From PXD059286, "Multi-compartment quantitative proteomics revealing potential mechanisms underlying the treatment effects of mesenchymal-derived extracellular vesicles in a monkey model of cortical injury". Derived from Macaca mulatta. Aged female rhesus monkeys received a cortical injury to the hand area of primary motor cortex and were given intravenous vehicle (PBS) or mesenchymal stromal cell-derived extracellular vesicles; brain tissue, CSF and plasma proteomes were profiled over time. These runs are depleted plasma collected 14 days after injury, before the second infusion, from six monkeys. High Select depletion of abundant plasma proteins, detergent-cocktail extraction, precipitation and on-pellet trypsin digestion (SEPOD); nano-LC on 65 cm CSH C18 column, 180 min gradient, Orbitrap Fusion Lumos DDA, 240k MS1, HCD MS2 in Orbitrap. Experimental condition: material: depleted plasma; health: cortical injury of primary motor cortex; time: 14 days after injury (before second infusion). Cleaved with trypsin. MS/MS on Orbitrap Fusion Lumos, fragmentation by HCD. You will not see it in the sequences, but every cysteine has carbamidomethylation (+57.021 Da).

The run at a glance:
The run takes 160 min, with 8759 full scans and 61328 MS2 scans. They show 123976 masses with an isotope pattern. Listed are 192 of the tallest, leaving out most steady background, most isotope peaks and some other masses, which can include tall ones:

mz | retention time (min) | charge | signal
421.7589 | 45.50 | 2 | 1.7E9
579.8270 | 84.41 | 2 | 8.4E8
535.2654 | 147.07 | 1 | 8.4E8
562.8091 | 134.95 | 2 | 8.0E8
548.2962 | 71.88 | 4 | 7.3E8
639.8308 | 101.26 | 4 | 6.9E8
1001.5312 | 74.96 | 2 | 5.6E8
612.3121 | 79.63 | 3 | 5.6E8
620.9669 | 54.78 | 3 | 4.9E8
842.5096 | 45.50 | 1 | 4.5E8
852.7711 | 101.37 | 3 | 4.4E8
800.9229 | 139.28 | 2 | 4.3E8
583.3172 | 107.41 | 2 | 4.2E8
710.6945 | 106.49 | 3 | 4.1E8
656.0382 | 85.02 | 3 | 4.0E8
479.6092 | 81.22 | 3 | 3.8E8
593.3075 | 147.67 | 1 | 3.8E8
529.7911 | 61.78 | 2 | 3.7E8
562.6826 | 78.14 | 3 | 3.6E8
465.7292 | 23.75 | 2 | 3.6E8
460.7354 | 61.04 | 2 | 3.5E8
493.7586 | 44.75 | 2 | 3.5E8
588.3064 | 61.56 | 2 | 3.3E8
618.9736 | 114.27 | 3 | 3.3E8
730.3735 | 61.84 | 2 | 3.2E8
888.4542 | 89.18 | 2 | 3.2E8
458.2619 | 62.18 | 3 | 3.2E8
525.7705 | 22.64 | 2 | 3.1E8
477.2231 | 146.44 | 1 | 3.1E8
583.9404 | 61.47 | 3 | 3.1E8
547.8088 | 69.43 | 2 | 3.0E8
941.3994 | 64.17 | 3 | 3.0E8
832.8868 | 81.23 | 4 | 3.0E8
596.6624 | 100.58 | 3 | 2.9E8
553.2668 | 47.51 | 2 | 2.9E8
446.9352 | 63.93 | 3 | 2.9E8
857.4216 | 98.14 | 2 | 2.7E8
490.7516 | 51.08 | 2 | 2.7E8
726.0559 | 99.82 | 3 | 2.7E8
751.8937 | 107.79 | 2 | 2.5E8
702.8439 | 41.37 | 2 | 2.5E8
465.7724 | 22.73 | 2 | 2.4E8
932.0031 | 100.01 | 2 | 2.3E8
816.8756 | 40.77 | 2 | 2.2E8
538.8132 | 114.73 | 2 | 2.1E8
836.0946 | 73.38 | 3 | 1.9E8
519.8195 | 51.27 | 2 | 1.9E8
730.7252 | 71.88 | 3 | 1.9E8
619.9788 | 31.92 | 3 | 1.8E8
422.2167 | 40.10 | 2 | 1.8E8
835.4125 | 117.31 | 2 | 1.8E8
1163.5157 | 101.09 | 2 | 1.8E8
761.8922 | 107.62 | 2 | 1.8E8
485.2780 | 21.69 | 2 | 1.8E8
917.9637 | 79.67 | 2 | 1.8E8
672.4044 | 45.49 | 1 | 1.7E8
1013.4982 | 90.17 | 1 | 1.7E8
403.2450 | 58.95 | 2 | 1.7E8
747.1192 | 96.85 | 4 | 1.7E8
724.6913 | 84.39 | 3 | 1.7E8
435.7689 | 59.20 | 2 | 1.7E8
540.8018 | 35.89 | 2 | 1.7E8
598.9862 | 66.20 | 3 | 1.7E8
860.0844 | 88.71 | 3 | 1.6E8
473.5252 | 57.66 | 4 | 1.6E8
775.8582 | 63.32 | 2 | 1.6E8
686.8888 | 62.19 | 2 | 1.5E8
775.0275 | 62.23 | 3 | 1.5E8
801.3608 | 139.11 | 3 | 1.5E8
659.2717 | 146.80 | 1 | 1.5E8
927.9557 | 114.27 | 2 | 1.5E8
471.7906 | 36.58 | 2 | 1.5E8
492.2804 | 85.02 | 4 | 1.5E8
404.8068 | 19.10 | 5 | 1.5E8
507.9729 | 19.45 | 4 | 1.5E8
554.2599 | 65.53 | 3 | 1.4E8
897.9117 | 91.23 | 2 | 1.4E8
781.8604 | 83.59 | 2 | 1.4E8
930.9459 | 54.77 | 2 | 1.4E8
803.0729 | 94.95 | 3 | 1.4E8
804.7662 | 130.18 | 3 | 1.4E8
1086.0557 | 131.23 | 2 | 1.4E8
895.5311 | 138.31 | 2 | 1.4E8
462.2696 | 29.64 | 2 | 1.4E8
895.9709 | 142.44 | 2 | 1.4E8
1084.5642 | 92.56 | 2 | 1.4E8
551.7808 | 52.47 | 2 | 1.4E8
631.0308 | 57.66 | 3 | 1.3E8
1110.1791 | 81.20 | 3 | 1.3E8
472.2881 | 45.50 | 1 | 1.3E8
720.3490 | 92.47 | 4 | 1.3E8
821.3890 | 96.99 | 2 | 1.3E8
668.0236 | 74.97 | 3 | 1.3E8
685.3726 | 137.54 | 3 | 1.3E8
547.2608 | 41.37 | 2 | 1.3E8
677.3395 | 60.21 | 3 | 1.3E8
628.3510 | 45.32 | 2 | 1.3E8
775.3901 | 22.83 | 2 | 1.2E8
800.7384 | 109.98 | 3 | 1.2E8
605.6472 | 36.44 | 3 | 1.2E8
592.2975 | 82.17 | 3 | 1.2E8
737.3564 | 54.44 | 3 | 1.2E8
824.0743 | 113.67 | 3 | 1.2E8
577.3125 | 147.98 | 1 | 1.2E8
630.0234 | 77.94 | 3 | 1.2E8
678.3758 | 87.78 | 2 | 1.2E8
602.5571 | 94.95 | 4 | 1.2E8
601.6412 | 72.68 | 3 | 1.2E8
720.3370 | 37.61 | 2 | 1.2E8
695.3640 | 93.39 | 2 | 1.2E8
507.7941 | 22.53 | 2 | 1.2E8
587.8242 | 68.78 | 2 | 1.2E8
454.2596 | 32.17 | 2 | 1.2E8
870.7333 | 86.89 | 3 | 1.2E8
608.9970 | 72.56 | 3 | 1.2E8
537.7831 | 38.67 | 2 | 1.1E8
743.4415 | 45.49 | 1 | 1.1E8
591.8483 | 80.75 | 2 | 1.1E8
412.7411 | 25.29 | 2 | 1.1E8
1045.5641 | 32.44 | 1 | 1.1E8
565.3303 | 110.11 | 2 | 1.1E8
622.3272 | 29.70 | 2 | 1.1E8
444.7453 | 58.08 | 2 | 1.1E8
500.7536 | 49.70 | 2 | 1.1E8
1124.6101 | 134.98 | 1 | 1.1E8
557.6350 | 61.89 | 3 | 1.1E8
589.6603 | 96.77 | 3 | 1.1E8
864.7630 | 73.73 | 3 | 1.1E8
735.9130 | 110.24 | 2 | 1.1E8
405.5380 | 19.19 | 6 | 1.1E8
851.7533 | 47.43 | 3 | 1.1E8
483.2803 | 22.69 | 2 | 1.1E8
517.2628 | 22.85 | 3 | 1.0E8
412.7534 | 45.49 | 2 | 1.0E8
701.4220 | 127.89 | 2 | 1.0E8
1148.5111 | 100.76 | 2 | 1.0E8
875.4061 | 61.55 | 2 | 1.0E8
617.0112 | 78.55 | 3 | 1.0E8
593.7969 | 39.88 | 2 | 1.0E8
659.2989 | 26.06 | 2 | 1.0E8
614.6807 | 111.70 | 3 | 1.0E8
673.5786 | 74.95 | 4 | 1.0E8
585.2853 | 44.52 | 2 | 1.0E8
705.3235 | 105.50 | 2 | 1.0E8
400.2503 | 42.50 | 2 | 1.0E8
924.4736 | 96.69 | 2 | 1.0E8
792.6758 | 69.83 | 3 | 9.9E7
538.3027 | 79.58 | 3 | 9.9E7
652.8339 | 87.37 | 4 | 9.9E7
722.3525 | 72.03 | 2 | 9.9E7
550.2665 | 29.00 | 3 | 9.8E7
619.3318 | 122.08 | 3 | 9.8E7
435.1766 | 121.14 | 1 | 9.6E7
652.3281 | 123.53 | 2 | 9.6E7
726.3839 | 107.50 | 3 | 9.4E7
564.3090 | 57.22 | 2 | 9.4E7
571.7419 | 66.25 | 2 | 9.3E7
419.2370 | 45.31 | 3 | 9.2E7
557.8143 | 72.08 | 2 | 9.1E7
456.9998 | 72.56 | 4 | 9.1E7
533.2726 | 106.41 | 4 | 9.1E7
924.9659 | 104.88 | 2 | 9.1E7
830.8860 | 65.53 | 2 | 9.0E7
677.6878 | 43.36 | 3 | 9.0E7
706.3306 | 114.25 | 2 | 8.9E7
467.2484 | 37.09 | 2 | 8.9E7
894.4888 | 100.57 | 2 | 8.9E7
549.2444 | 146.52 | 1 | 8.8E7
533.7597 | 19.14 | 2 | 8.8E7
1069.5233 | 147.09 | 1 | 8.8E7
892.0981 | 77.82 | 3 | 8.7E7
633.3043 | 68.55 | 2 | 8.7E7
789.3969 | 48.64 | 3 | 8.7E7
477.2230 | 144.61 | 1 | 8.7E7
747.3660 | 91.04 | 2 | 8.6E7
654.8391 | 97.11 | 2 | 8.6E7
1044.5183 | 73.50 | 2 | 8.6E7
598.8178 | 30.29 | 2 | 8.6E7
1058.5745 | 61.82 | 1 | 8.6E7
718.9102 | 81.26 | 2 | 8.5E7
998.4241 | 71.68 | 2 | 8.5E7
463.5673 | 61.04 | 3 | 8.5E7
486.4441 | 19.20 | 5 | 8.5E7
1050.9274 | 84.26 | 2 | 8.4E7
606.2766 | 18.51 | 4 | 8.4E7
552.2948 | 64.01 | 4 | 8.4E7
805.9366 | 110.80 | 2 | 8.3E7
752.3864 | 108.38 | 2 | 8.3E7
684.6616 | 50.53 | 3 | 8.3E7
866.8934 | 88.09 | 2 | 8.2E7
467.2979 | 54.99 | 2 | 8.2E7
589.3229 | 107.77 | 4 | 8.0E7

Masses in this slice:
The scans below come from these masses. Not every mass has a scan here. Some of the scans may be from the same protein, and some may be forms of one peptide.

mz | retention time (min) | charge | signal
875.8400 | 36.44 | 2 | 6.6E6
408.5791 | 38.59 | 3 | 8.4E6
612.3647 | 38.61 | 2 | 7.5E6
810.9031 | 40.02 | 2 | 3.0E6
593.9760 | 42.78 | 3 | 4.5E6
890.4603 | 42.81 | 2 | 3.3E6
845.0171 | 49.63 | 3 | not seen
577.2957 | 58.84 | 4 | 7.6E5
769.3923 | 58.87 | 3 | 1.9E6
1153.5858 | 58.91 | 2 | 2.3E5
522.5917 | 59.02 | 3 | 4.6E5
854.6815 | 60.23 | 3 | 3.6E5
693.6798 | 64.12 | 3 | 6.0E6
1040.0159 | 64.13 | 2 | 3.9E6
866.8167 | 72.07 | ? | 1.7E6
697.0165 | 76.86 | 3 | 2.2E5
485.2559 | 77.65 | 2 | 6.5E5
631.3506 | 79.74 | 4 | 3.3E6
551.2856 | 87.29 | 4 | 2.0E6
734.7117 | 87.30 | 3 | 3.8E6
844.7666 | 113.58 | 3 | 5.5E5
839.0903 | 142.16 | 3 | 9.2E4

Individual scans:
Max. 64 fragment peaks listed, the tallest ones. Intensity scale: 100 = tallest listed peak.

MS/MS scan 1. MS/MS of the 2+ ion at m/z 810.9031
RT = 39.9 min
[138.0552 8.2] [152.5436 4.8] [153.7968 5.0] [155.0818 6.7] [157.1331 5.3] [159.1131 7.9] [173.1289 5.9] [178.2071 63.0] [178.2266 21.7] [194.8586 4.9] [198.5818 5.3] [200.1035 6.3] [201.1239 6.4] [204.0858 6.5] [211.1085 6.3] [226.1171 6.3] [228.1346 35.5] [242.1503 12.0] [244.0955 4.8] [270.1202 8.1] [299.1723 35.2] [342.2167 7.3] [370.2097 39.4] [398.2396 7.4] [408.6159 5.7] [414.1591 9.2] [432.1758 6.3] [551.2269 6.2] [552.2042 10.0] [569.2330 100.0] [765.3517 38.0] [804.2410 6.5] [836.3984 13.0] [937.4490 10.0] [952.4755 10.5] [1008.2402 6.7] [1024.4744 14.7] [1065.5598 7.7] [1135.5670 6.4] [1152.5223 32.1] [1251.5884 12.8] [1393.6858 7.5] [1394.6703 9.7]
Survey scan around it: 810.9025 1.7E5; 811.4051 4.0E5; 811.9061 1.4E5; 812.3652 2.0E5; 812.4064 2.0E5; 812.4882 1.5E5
Interpretation: VQAAVGASTAPVPSDNH
Posterior probability: 0.99
What each peak is: 569.23 y5, 370.21 b4, 765.35 y7, 228.13 b2, 299.17 b3, 1152.52 y12, 1024.47 y10, 836.40 y8, 1251.59 y13, 242.15 int. AAV, 937.45 y9, 552.20 y5-NH3, 270.12 y2, 1393.69 y15, 342.22 a4, 211.11 b2-NH3, 200.10 int. QA, 551.23 y5-H2O

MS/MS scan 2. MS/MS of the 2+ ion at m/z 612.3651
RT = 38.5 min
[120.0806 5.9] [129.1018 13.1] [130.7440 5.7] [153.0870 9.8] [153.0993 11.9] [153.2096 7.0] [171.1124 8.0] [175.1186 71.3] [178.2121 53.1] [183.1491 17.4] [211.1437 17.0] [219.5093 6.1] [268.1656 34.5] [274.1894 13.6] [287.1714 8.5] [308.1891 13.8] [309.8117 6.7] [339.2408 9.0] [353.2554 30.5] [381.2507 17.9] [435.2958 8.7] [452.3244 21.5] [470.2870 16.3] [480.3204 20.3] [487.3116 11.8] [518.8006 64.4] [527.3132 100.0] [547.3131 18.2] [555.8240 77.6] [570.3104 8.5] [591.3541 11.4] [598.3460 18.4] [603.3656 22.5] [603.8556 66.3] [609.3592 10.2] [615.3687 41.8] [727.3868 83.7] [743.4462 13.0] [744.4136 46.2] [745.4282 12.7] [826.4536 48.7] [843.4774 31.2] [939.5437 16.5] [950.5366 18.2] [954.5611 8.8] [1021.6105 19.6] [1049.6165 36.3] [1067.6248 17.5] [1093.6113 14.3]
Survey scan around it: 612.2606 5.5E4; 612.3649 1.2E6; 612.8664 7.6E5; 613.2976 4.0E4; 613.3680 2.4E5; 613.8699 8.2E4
Interpretation: LGPLVEQGRVR
Posterior probability: 0.99
What each peak is: 527.31 y9++, 727.39 y6-NH3, 555.82 y10++, 175.12 y1, 603.86 parent-NH3++, 518.80 y9-NH3++, 826.45 y7-NH3, 744.41 y6, 615.37 y5, 1049.62 b10, 268.17 b3, 843.48 y7, 353.26 a4, 603.37 parent-H2O++, 452.32 a5, 480.32 b5, 598.35 y5-NH3, 547.31 y10-NH3++, 950.54 b9, 381.25 b4, 183.15 int. PL-CO, 211.14 int. PL, 939.54 y8-NH3, 470.29 y4-NH3, 1093.61 y10-NH3, 308.19 y5++, 274.19 y2, 153.10 b2-H2O, 487.31 y4, 591.35 b6-H2O, 609.36 b6, 171.11 b2

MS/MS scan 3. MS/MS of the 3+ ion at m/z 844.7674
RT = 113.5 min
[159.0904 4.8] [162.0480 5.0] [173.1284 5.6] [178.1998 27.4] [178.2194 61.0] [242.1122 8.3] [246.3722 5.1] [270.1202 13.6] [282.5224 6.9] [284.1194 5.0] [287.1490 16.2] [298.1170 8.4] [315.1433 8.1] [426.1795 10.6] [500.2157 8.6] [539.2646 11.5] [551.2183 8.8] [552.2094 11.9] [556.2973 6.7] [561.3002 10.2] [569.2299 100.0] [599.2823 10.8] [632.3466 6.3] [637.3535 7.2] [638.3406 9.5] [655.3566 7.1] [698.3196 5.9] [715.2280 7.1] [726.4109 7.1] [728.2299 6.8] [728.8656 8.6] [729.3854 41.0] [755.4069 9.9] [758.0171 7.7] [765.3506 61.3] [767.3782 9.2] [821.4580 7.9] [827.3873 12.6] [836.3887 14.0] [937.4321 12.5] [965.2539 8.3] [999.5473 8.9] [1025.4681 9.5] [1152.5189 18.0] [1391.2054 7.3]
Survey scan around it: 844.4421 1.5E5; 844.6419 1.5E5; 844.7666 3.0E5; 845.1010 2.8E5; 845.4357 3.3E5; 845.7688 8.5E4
Against scan 1, this peptide measures about 911.49 Da heavier. Shared peaks include that scan's y2, y5, y7, y8, y9 and y12.
Interpretation: QWAGLVEKVQAAVGASTAPVPSDNH
Posterior probability: 0.90
What each peak is: 569.23 y5, 765.35 y7, 1152.52 y12, 287.15 a2, 836.39 y8, 270.12 y2, 937.43 y9, 552.21 y5-NH3, 539.26 b5-NH3, 426.18 b4-NH3, 561.30 b10-H2O++, 638.34 b6-NH3, 767.38 b7-NH3, 551.22 y5-H2O, 298.12 b2-NH3, 315.14 b2, 637.35 b6-H2O, 655.36 b6, 556.30 b5, 632.35 b12-H2O++, 159.09 imm W

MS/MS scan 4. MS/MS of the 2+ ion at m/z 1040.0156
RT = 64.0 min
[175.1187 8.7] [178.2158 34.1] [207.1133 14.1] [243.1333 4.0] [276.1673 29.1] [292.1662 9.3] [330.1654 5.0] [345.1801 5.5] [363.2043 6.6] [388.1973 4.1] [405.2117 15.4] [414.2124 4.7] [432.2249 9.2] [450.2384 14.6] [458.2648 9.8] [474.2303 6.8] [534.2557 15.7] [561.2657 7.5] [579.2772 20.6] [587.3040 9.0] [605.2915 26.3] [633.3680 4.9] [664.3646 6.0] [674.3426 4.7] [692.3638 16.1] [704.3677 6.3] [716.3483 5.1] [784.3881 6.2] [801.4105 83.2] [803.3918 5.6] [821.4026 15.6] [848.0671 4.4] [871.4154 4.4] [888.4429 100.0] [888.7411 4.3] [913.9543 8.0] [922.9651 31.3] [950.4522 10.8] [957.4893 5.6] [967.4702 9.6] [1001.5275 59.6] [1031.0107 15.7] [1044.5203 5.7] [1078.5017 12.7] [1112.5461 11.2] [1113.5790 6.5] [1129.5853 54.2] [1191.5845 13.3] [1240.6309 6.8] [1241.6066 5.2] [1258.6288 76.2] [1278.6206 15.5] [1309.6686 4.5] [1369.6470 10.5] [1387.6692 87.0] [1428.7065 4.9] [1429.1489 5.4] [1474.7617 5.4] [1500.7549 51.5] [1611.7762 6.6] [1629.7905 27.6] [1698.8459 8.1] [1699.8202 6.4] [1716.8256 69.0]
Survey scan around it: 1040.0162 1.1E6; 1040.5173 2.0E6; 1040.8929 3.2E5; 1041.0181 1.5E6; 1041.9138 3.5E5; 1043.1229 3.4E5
Interpretation: AYKSELEEQLSPVAEETR
Posterior probability: 0.99
What each peak is: 888.44 y8, 1387.67 y12, 801.41 y7, 1258.63 y11, 1716.83 y15, 1001.53 y9, 1129.59 y10, 1500.75 y13, 922.97 y16++, 276.17 y2, 1629.79 y14, 605.29 y5, 579.28 b5, 692.36 b6, 534.26 y4, 1031.01 parent-H2O++, 821.40 b7, 1278.62 b11, 405.21 y3, 450.24 b4, 207.11 a2, 1191.58 b10, 1078.50 b9, 1112.55 y10-NH3, 950.45 b8, 1369.65 y12-H2O, 458.26 int. KSEL, 292.17 int. YK, 432.22 b4-H2O, 175.12 y1, 913.95 y16-H2O++, 561.27 b5-H2O, 1240.63 y11-H2O, 1611.78 y14-H2O, 363.20 b3, 1699.82 y15-NH3, 704.37 y6, 784.39 y7-NH3, 664.36 a6, 803.39 b7-H2O, 345.18 int. KSE, 1474.76 b13, 1241.61 y11-NH3, 330.17 int. SEL, 674.34 b6-H2O, 871.42 y8-NH3, 243.13 int. EL

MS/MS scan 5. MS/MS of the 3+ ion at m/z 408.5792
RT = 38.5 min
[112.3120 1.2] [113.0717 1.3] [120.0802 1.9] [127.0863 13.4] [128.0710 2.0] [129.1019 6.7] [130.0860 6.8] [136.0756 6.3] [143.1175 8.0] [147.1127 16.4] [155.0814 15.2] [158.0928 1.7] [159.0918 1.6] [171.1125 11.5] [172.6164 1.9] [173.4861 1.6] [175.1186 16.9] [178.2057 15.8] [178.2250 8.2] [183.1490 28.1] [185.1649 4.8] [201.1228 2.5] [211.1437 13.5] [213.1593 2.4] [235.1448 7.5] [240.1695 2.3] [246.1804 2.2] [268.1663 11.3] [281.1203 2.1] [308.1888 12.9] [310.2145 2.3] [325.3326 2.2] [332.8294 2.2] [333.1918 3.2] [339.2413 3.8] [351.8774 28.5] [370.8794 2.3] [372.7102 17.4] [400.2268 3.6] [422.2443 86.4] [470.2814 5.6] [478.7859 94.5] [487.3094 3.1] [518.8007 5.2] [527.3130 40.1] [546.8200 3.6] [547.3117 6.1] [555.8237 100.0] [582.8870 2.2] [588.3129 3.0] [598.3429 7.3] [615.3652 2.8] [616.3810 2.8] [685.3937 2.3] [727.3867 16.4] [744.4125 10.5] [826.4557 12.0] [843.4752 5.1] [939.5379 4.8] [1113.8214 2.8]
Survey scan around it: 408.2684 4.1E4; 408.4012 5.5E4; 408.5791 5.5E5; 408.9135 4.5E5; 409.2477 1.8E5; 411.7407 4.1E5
Same neutral mass as scan 2, in a different charge state and at about the same time. Recurring here: scan 2's y1, y4, y5, y5++, y6, y7, y9++ and y10++.
Interpretation: LGPLVEQGRVR
Posterior probability: 0.99
What each peak is: 555.82 y10++, 478.79 y8++, 422.24 y7++, 527.31 y9++, 351.88 y9+++, 183.15 int. PL-CO, 372.71 y6++, 175.12 y1, 727.39 y6-NH3, 155.08 int. GP, 211.14 int. PL, 127.09 int. GP-CO, 308.19 y5++, 826.46 y7-NH3, 171.11 b2, 268.17 b3, 744.41 y6, 143.12 a2, 598.34 y5-NH3, 547.31 y10-NH3++, 470.28 y4-NH3, 518.80 y9-NH3++, 843.48 y7, 185.16 int. LV-CO, 939.54 y8-NH3, 546.82 y10-H2O++, 487.31 y4, 615.37 y5, 213.16 int. LV, 240.17 a3, 310.21 int. PLV, 158.09 y1-NH3

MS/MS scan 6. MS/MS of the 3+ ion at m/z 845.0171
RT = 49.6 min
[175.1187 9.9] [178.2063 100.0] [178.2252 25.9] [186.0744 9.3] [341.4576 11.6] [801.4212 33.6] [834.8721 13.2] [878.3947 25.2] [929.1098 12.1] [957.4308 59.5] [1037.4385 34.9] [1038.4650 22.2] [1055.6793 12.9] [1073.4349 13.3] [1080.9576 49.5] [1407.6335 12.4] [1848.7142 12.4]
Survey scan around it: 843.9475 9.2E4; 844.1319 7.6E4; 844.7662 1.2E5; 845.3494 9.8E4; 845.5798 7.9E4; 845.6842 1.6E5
Interpretation: ADGESCSASMMYQEGKFCYRR
Posterior probability: 0.90
What each peak is: 957.43 y15++, 1080.96 y17++, 1037.44 y16++, 878.39 y13++, 834.87 y12++, 175.12 y1

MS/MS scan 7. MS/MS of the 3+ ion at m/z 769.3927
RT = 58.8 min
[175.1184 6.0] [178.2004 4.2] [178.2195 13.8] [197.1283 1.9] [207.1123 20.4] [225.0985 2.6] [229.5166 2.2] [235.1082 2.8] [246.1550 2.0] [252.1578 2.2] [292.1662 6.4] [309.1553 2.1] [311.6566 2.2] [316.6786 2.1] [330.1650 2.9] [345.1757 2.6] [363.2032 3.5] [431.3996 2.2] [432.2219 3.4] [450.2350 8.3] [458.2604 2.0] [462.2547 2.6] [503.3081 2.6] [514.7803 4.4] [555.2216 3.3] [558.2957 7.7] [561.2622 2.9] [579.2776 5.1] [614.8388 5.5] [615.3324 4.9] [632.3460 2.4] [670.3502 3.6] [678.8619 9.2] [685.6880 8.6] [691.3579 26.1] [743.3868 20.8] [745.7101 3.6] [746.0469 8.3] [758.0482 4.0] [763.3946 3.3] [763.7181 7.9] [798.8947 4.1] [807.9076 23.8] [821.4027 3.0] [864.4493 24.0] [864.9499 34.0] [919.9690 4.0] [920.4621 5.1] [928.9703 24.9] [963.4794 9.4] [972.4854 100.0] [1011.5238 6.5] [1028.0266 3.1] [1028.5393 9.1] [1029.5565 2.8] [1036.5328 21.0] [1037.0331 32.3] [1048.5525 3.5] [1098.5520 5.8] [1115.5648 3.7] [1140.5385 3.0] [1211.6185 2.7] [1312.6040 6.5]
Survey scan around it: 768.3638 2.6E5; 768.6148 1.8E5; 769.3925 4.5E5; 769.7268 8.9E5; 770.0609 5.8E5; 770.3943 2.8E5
Relative to scan 4, the neutral mass is about 227.14 Da heavier. Recurring here: scan 4's b3, b4, b5, b7 and y1. Moved by the same mass, divided by the ion's charge: scan 4's y2 to 503.31 (y4 here), y3 to 632.35 (y5 here), y7 to 1028.54 (y9 here), y8 to 1115.56 (y10 here), y16++ to 1036.53 (y18++ here).
Interpretation: AYKSELEEQLSPVAEETRAR
Posterior probability: 0.99
What each peak is: 972.49 y17++, 864.95 y15++ iso1, 1037.03 y18++ iso1, 691.36 y18+++, 928.97 y16++, 864.45 y15++, 807.91 y14++, 1036.53 y18++, 743.39 y13++, 207.11 a2, 963.48 y17-H2O++, 678.86 y12++, 1028.54 y9, 450.24 b4, 746.05 y19+++ iso1, 763.72 parent-NH3+++, 558.30 y10++, 1011.52 y9-NH3, 292.17 int. YK, 175.12 y1, 1098.55 y10-NH3, 614.84 y11++, 920.46 y16-NH3++, 579.28 b5, 514.78 y9++, 798.89 y14-H2O++, 919.97 y16-H2O++, 1115.56 y10, 745.71 y19+++, 670.35 y12-NH3++, 363.20 b3, 432.22 b4-H2O, 763.39 parent-H2O+++, 1028.03 y18-NH3++, 821.40 b7, 561.26 b5-H2O, 330.17 int. SEL, 235.11 b2, 503.31 y4, 345.18 int. KSE, 632.35 y5, 252.16 y4++, 316.68 y5++, 458.26 int. KSEL, 246.16 y2, 197.13 int. PV

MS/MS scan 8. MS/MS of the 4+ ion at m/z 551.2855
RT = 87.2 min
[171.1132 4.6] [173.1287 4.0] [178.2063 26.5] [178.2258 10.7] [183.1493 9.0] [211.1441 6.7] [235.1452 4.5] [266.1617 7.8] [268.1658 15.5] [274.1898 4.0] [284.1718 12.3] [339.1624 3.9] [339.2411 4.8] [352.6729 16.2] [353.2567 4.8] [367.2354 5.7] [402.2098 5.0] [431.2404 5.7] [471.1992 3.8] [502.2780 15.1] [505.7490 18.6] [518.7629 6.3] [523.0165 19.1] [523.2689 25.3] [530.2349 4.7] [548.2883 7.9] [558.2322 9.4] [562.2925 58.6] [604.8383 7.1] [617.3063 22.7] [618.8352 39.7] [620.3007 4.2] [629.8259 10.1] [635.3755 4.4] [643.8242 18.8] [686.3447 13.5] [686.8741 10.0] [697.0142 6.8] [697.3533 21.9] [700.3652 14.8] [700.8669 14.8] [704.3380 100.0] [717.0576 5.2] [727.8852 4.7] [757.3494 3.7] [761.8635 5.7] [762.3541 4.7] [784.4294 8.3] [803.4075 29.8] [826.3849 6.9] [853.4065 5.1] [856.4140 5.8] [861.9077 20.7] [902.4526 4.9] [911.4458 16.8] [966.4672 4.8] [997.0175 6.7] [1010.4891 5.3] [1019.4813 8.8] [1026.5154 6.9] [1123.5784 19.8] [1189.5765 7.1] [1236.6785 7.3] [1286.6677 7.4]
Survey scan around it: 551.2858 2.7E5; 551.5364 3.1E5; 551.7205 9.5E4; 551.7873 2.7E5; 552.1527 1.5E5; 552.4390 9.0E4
Interpretation: LPGIVAEGRDDLYVSDAFHK
Posterior probability: 0.99
What each peak is: 704.34 y6, 562.29 b11++, 618.84 b12++, 803.41 y7, 523.27 y19++++ iso1, 617.31 y5, 861.91 y15++, 1123.58 b11, 523.02 y19++++, 911.45 y16++, 352.67 y6++, 268.17 b3, 502.28 y4, 700.87 b13++ iso1, 700.37 b13++, 284.17 y2, 183.15 a2, 266.16 y2-H2O, 826.38 y14++, 697.01 y19+++, 211.14 b2, 761.86 y13++, 431.24 y3, 367.24 int. PGIV, 853.41 y15-NH3++, 402.21 y7++, 966.47 y8, 171.11 int. GI, 471.20 int. DAFH

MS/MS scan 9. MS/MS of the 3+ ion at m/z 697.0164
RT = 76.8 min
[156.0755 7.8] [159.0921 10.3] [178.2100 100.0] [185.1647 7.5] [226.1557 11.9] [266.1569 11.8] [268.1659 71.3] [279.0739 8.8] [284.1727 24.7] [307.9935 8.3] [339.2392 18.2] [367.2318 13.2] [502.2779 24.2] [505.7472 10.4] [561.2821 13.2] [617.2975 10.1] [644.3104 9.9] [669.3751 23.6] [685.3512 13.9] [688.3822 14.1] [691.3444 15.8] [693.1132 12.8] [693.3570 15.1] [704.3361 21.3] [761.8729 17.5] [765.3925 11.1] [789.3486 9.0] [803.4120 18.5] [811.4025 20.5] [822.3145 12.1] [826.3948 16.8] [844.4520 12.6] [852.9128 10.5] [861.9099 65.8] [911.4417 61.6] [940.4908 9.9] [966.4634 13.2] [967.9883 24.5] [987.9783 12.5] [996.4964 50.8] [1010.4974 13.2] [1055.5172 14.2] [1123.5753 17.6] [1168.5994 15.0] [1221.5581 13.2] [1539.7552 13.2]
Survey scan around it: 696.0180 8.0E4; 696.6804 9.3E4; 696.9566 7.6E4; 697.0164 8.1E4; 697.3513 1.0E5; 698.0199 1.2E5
Compared with scan 8, the neutral mass is about 113.09 Da lighter. Shared peaks include scan 8's y5, y6, y7, y8, y13++, y14++, y15++ and y16++. Moved by the same mass, divided by the ion's charge: scan 8's b11 to 1010.50 (b10 here), b11++ to 505.75 (b10++ here).
Interpretation: PGIVAEGRDDLYVSDAFHK
Posterior probability: 0.99
What each peak is: 268.17 b3, 861.91 y15++, 911.44 y16++, 996.50 y18++, 284.17 y2, 967.99 y17++, 502.28 y4, 704.34 y6, 803.41 y7, 339.24 a4, 1123.58 b11, 761.87 y13++, 826.39 y14++, 691.34 parent-NH3+++, 693.36 b13++, 1010.50 b10, 966.46 y8, 367.23 b4, 987.98 y18-NH3++, 852.91 y15-H2O++, 505.75 b10++, 617.30 y5

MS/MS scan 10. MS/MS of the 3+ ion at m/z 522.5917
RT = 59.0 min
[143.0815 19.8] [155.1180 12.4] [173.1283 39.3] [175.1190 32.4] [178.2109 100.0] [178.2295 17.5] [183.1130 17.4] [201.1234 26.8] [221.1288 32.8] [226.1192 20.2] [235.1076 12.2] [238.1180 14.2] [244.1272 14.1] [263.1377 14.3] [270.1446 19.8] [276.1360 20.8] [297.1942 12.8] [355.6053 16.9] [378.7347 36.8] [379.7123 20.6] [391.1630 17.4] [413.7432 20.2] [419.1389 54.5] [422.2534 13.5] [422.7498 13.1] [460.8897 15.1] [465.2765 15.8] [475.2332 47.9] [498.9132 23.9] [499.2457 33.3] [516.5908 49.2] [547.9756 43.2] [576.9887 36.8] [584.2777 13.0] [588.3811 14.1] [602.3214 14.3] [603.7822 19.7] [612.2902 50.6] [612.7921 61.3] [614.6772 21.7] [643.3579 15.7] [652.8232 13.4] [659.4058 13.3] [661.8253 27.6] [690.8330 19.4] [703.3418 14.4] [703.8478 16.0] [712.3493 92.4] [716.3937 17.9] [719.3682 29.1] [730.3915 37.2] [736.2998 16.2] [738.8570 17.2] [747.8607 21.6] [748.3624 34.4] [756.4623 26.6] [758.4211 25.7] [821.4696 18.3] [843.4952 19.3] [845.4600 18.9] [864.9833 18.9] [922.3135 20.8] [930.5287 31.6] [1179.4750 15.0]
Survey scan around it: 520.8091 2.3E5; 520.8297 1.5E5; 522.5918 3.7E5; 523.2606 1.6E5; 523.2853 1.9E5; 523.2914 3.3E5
Interpretation: no reliable match

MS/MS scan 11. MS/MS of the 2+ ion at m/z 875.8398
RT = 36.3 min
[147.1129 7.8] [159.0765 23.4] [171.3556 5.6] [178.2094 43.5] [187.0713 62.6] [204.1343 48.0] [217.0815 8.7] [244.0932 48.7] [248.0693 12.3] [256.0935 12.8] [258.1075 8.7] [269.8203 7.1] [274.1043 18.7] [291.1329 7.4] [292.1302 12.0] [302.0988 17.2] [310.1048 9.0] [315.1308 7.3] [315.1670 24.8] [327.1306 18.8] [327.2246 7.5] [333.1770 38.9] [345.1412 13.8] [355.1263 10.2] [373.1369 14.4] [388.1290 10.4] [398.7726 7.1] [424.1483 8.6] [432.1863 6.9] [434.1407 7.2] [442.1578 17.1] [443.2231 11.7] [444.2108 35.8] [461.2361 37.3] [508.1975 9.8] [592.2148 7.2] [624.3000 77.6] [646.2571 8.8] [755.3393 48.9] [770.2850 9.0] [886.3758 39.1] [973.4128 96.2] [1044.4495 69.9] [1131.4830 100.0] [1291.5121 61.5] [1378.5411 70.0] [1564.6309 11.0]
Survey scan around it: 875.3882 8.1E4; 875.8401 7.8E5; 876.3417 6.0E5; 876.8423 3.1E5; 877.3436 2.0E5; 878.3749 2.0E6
Interpretation: ADGESCSASMMYQEGK
Posterior probability: 0.99
What each peak is: 1131.48 y10, 973.41 y8, 624.30 y5, 1378.54 y12, 1044.45 y9, 187.07 b2, 1291.51 y11, 755.34 y6, 244.09 b3, 204.13 y2, 886.38 y7, 333.18 y3, 461.24 y4, 444.21 y4-NH3, 315.17 y3-H2O, 159.08 a2, 274.10 int. GES, 302.10 int. DGE, 442.16 b5-H2O, 373.14 b4, 345.14 a4, 256.09 int. GES-H2O, 248.07 int. SC, 292.13 int. YQ, 443.22 y4-H2O, 355.13 b4-H2O, 646.26 y11++, 217.08 int. ES, 258.11 int. QE, 147.11 y1, 315.13 int. QEG

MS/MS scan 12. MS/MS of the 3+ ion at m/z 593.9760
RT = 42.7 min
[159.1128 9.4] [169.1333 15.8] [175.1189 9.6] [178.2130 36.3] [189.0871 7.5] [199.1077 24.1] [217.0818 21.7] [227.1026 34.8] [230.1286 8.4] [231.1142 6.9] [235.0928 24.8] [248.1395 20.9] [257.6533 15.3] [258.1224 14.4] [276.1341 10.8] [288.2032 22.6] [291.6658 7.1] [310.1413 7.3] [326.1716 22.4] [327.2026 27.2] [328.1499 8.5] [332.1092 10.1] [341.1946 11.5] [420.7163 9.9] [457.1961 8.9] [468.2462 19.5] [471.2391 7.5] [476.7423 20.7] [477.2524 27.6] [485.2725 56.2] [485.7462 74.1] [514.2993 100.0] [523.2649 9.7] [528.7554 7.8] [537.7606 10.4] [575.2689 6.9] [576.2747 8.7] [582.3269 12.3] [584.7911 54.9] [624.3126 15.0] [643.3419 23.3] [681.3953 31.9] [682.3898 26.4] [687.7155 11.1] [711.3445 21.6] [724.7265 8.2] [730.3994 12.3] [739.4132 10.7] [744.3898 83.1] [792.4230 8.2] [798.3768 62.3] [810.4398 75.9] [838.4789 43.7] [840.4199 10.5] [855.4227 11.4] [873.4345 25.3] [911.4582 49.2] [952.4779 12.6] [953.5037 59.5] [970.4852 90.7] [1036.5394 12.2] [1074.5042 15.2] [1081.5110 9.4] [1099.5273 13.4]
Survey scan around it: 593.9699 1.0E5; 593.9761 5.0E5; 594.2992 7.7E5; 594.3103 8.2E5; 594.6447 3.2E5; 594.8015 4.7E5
Interpretation: KVEQPVEPETEPELR
Posterior probability: 0.99
What each peak is: 514.30 y4, 970.49 y8, 744.39 y6, 810.44 b7, 485.75 y8++, 485.27 b4, 227.10 int. EP, 681.40 b6, 873.43 y7, 199.11 int. EP-CO, 643.34 y5, 288.20 y2, 326.17 int. PVE, 476.74 y8-H2O++, 468.25 b4-NH3, 257.65 y4++, 1099.53 y9, 952.48 y8-H2O, 582.33 b5, 1036.54 b9, 855.42 y7-H2O, 175.12 y1, 1081.51 y9-H2O, 457.20 int. EPET, 328.15 int. PET, 792.42 b7-H2O, 310.14 int. PET-H2O, 291.67 b5++

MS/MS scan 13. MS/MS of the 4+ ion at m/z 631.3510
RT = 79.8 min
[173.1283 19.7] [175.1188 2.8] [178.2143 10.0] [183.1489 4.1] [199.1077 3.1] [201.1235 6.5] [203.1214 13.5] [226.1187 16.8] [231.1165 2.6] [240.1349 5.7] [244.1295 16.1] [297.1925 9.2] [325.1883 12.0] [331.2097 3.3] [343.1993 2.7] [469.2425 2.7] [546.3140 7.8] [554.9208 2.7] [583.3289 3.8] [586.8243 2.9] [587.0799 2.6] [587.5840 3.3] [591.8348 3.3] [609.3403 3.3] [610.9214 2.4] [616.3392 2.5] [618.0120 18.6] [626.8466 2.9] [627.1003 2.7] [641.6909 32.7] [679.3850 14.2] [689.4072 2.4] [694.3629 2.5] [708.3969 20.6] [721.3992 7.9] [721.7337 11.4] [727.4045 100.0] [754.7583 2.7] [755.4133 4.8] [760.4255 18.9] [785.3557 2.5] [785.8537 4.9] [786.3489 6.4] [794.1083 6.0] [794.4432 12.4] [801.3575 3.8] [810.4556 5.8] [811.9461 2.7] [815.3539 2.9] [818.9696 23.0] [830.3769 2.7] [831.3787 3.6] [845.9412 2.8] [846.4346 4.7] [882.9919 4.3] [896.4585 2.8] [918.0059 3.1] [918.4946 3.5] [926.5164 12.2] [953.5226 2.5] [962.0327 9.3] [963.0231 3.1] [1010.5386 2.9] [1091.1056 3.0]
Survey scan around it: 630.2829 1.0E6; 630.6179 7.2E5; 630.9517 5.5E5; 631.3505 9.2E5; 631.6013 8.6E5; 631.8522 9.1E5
Interpretation: AATVGSLASQPLQERAQALGERLR
Posterior probability: 0.90
What each peak is: 727.40 y20+++, 641.69 y17+++, 818.97 y14++, 708.40 y19+++, 173.13 int. TV-CO, 760.43 y21+++, 618.01 y16+++, 226.12 b3-H2O, 244.13 b3, 679.39 y18+++, 794.44 y22+++ iso1, 926.52 y16++, 325.19 b4-H2O, 962.03 y17++, 546.31 y14+++, 201.12 int. TV, 794.11 y22+++, 810.46 y14-NH3++, 755.41 b15++, 846.43 b17-NH3++, 882.99 y15++, 918.01 y16-NH3++, 626.85 parent-H2O++++, 175.12 y1, 343.20 b4, 469.24 b6-H2O, 627.10 parent-NH3++++, 953.52 y17-NH3++

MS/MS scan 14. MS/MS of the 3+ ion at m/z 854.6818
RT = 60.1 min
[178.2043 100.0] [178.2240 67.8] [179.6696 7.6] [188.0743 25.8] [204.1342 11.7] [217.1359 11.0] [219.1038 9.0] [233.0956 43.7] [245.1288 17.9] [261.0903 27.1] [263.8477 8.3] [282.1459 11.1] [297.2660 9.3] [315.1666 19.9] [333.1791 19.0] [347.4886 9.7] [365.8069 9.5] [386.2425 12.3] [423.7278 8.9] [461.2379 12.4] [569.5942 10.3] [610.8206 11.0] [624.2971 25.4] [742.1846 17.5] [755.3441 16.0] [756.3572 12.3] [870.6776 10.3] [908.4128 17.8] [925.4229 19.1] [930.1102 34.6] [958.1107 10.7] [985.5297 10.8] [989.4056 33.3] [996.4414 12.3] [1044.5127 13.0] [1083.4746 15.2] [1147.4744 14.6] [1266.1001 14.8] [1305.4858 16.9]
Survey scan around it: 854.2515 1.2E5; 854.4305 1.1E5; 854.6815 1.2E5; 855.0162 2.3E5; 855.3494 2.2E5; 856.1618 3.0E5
Relative to scan 11, the neutral mass is about 811.36 Da heavier. Shared peaks include that scan's y2, y3, y4, y5 and y6.
Interpretation: MEPFYKADGESCSASM(+15.99)MYQEGK
Posterior probability: 0.80
Other contenders: MEPFYKADGESCSASMM(+15.99)YQEGK - 0.10
What each peak is (top candidate): 233.10 a2, 989.41 y8, 261.09 b2, 624.30 y5, 315.17 y3-H2O, 333.18 y3, 755.34 y6, 1083.47 y10-CH4SO, 1147.47 y10, 461.24 y4, 996.44 y9-CH4SO, 204.13 y2

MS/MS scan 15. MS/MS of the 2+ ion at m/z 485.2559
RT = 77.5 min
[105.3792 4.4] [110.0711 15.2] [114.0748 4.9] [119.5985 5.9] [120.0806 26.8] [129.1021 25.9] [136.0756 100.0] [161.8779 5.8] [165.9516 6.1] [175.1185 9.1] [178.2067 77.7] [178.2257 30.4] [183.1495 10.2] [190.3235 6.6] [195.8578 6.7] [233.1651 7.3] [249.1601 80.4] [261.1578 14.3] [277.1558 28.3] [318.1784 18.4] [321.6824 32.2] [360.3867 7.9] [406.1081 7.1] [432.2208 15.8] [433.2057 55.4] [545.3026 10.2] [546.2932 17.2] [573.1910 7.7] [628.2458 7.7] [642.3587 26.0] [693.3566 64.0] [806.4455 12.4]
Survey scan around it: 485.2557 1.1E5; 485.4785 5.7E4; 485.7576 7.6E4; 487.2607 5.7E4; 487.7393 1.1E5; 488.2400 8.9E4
Interpretation: IYFLEER
Posterior probability: 0.60
What each peak is: 136.08 imm Y, 249.16 a2, 693.36 y5, 433.21 y3, 277.16 b2, 120.08 imm F, 546.29 y4, 175.12 y1

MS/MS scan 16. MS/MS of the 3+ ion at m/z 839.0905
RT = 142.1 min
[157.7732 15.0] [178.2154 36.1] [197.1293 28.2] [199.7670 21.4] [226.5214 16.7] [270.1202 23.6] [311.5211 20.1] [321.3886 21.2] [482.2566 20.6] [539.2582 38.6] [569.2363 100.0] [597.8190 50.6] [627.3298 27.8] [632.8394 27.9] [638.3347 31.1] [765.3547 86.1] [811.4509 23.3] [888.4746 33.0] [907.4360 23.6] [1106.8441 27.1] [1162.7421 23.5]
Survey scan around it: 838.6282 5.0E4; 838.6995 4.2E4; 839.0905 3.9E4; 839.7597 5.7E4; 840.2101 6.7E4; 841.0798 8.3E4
Compared with scan 3, this peptide measures about 17.03 Da lighter. Shared peaks include that scan's y2, y5 and y7. Moved by the same mass: that scan's b5 to 539.26, b6 to 638.33.
Interpretation: (-17.03)-QWAGLVEKVQAAVGASTAPVPSDNH
Posterior probability: 0.90
What each peak is: 569.24 y5, 765.35 y7, 539.26 b5, 638.33 b6, 197.13 int. PV, 632.84 b12++, 270.12 y2

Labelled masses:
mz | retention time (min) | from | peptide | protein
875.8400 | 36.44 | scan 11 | ADGESCSASMMYQEGK | SERPINC1
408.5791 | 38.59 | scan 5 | LGPLVEQGRVR | APOE
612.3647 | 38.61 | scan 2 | LGPLVEQGRVR | APOE
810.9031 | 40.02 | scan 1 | VQAAVGASTAPVPSDNH | APOE
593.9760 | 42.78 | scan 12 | KVEQPVEPETEPELR | APOE
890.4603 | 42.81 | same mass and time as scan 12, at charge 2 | KVEQPVEPETEPELR | APOE
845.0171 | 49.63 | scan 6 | ADGESCSASMMYQEGKFCYRR | SERPINC1
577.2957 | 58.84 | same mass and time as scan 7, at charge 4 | AYKSELEEQLSPVAEETRAR | APOE
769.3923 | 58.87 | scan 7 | AYKSELEEQLSPVAEETRAR | APOE
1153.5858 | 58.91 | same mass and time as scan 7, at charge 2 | AYKSELEEQLSPVAEETRAR | APOE
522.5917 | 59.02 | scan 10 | unassigned | -
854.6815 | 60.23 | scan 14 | MEPFYKADGESCSASM(+15.99)MYQEGK (site uncertain) | SERPINC1
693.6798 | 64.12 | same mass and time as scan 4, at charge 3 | AYKSELEEQLSPVAEETR | APOE
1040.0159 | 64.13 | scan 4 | AYKSELEEQLSPVAEETR | APOE
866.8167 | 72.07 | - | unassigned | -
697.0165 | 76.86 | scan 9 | PGIVAEGRDDLYVSDAFHK | SERPINC1
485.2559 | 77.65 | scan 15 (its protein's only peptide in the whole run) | IYFLEER (uncertain) | CDK5RAP2, if the peptide is right (rests on one peptide)
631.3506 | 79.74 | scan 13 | AATVGSLASQPLQERAQALGERLR | a variant or close relative of APOE
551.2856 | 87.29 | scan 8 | LPGIVAEGRDDLYVSDAFHK | SERPINC1
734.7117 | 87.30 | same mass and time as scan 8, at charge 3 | LPGIVAEGRDDLYVSDAFHK | SERPINC1
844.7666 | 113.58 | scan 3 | QWAGLVEKVQAAVGASTAPVPSDNH | APOE
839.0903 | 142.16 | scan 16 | (-17.03)-QWAGLVEKVQAAVGASTAPVPSDNH | APOE

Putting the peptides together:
- Scans 1, 2, 3, 4, 5, 7, 12, 13 and 16: 7 peptides of Apolipoprotein E (APOE, Q28502) or of its close relatives.
- Scans 6, 8, 9, 11 and 14: 5 peptides of Antithrombin-III (SERPINC1, A0N066). These scans cover residues 268-294 and 383-402 of its 464 residues.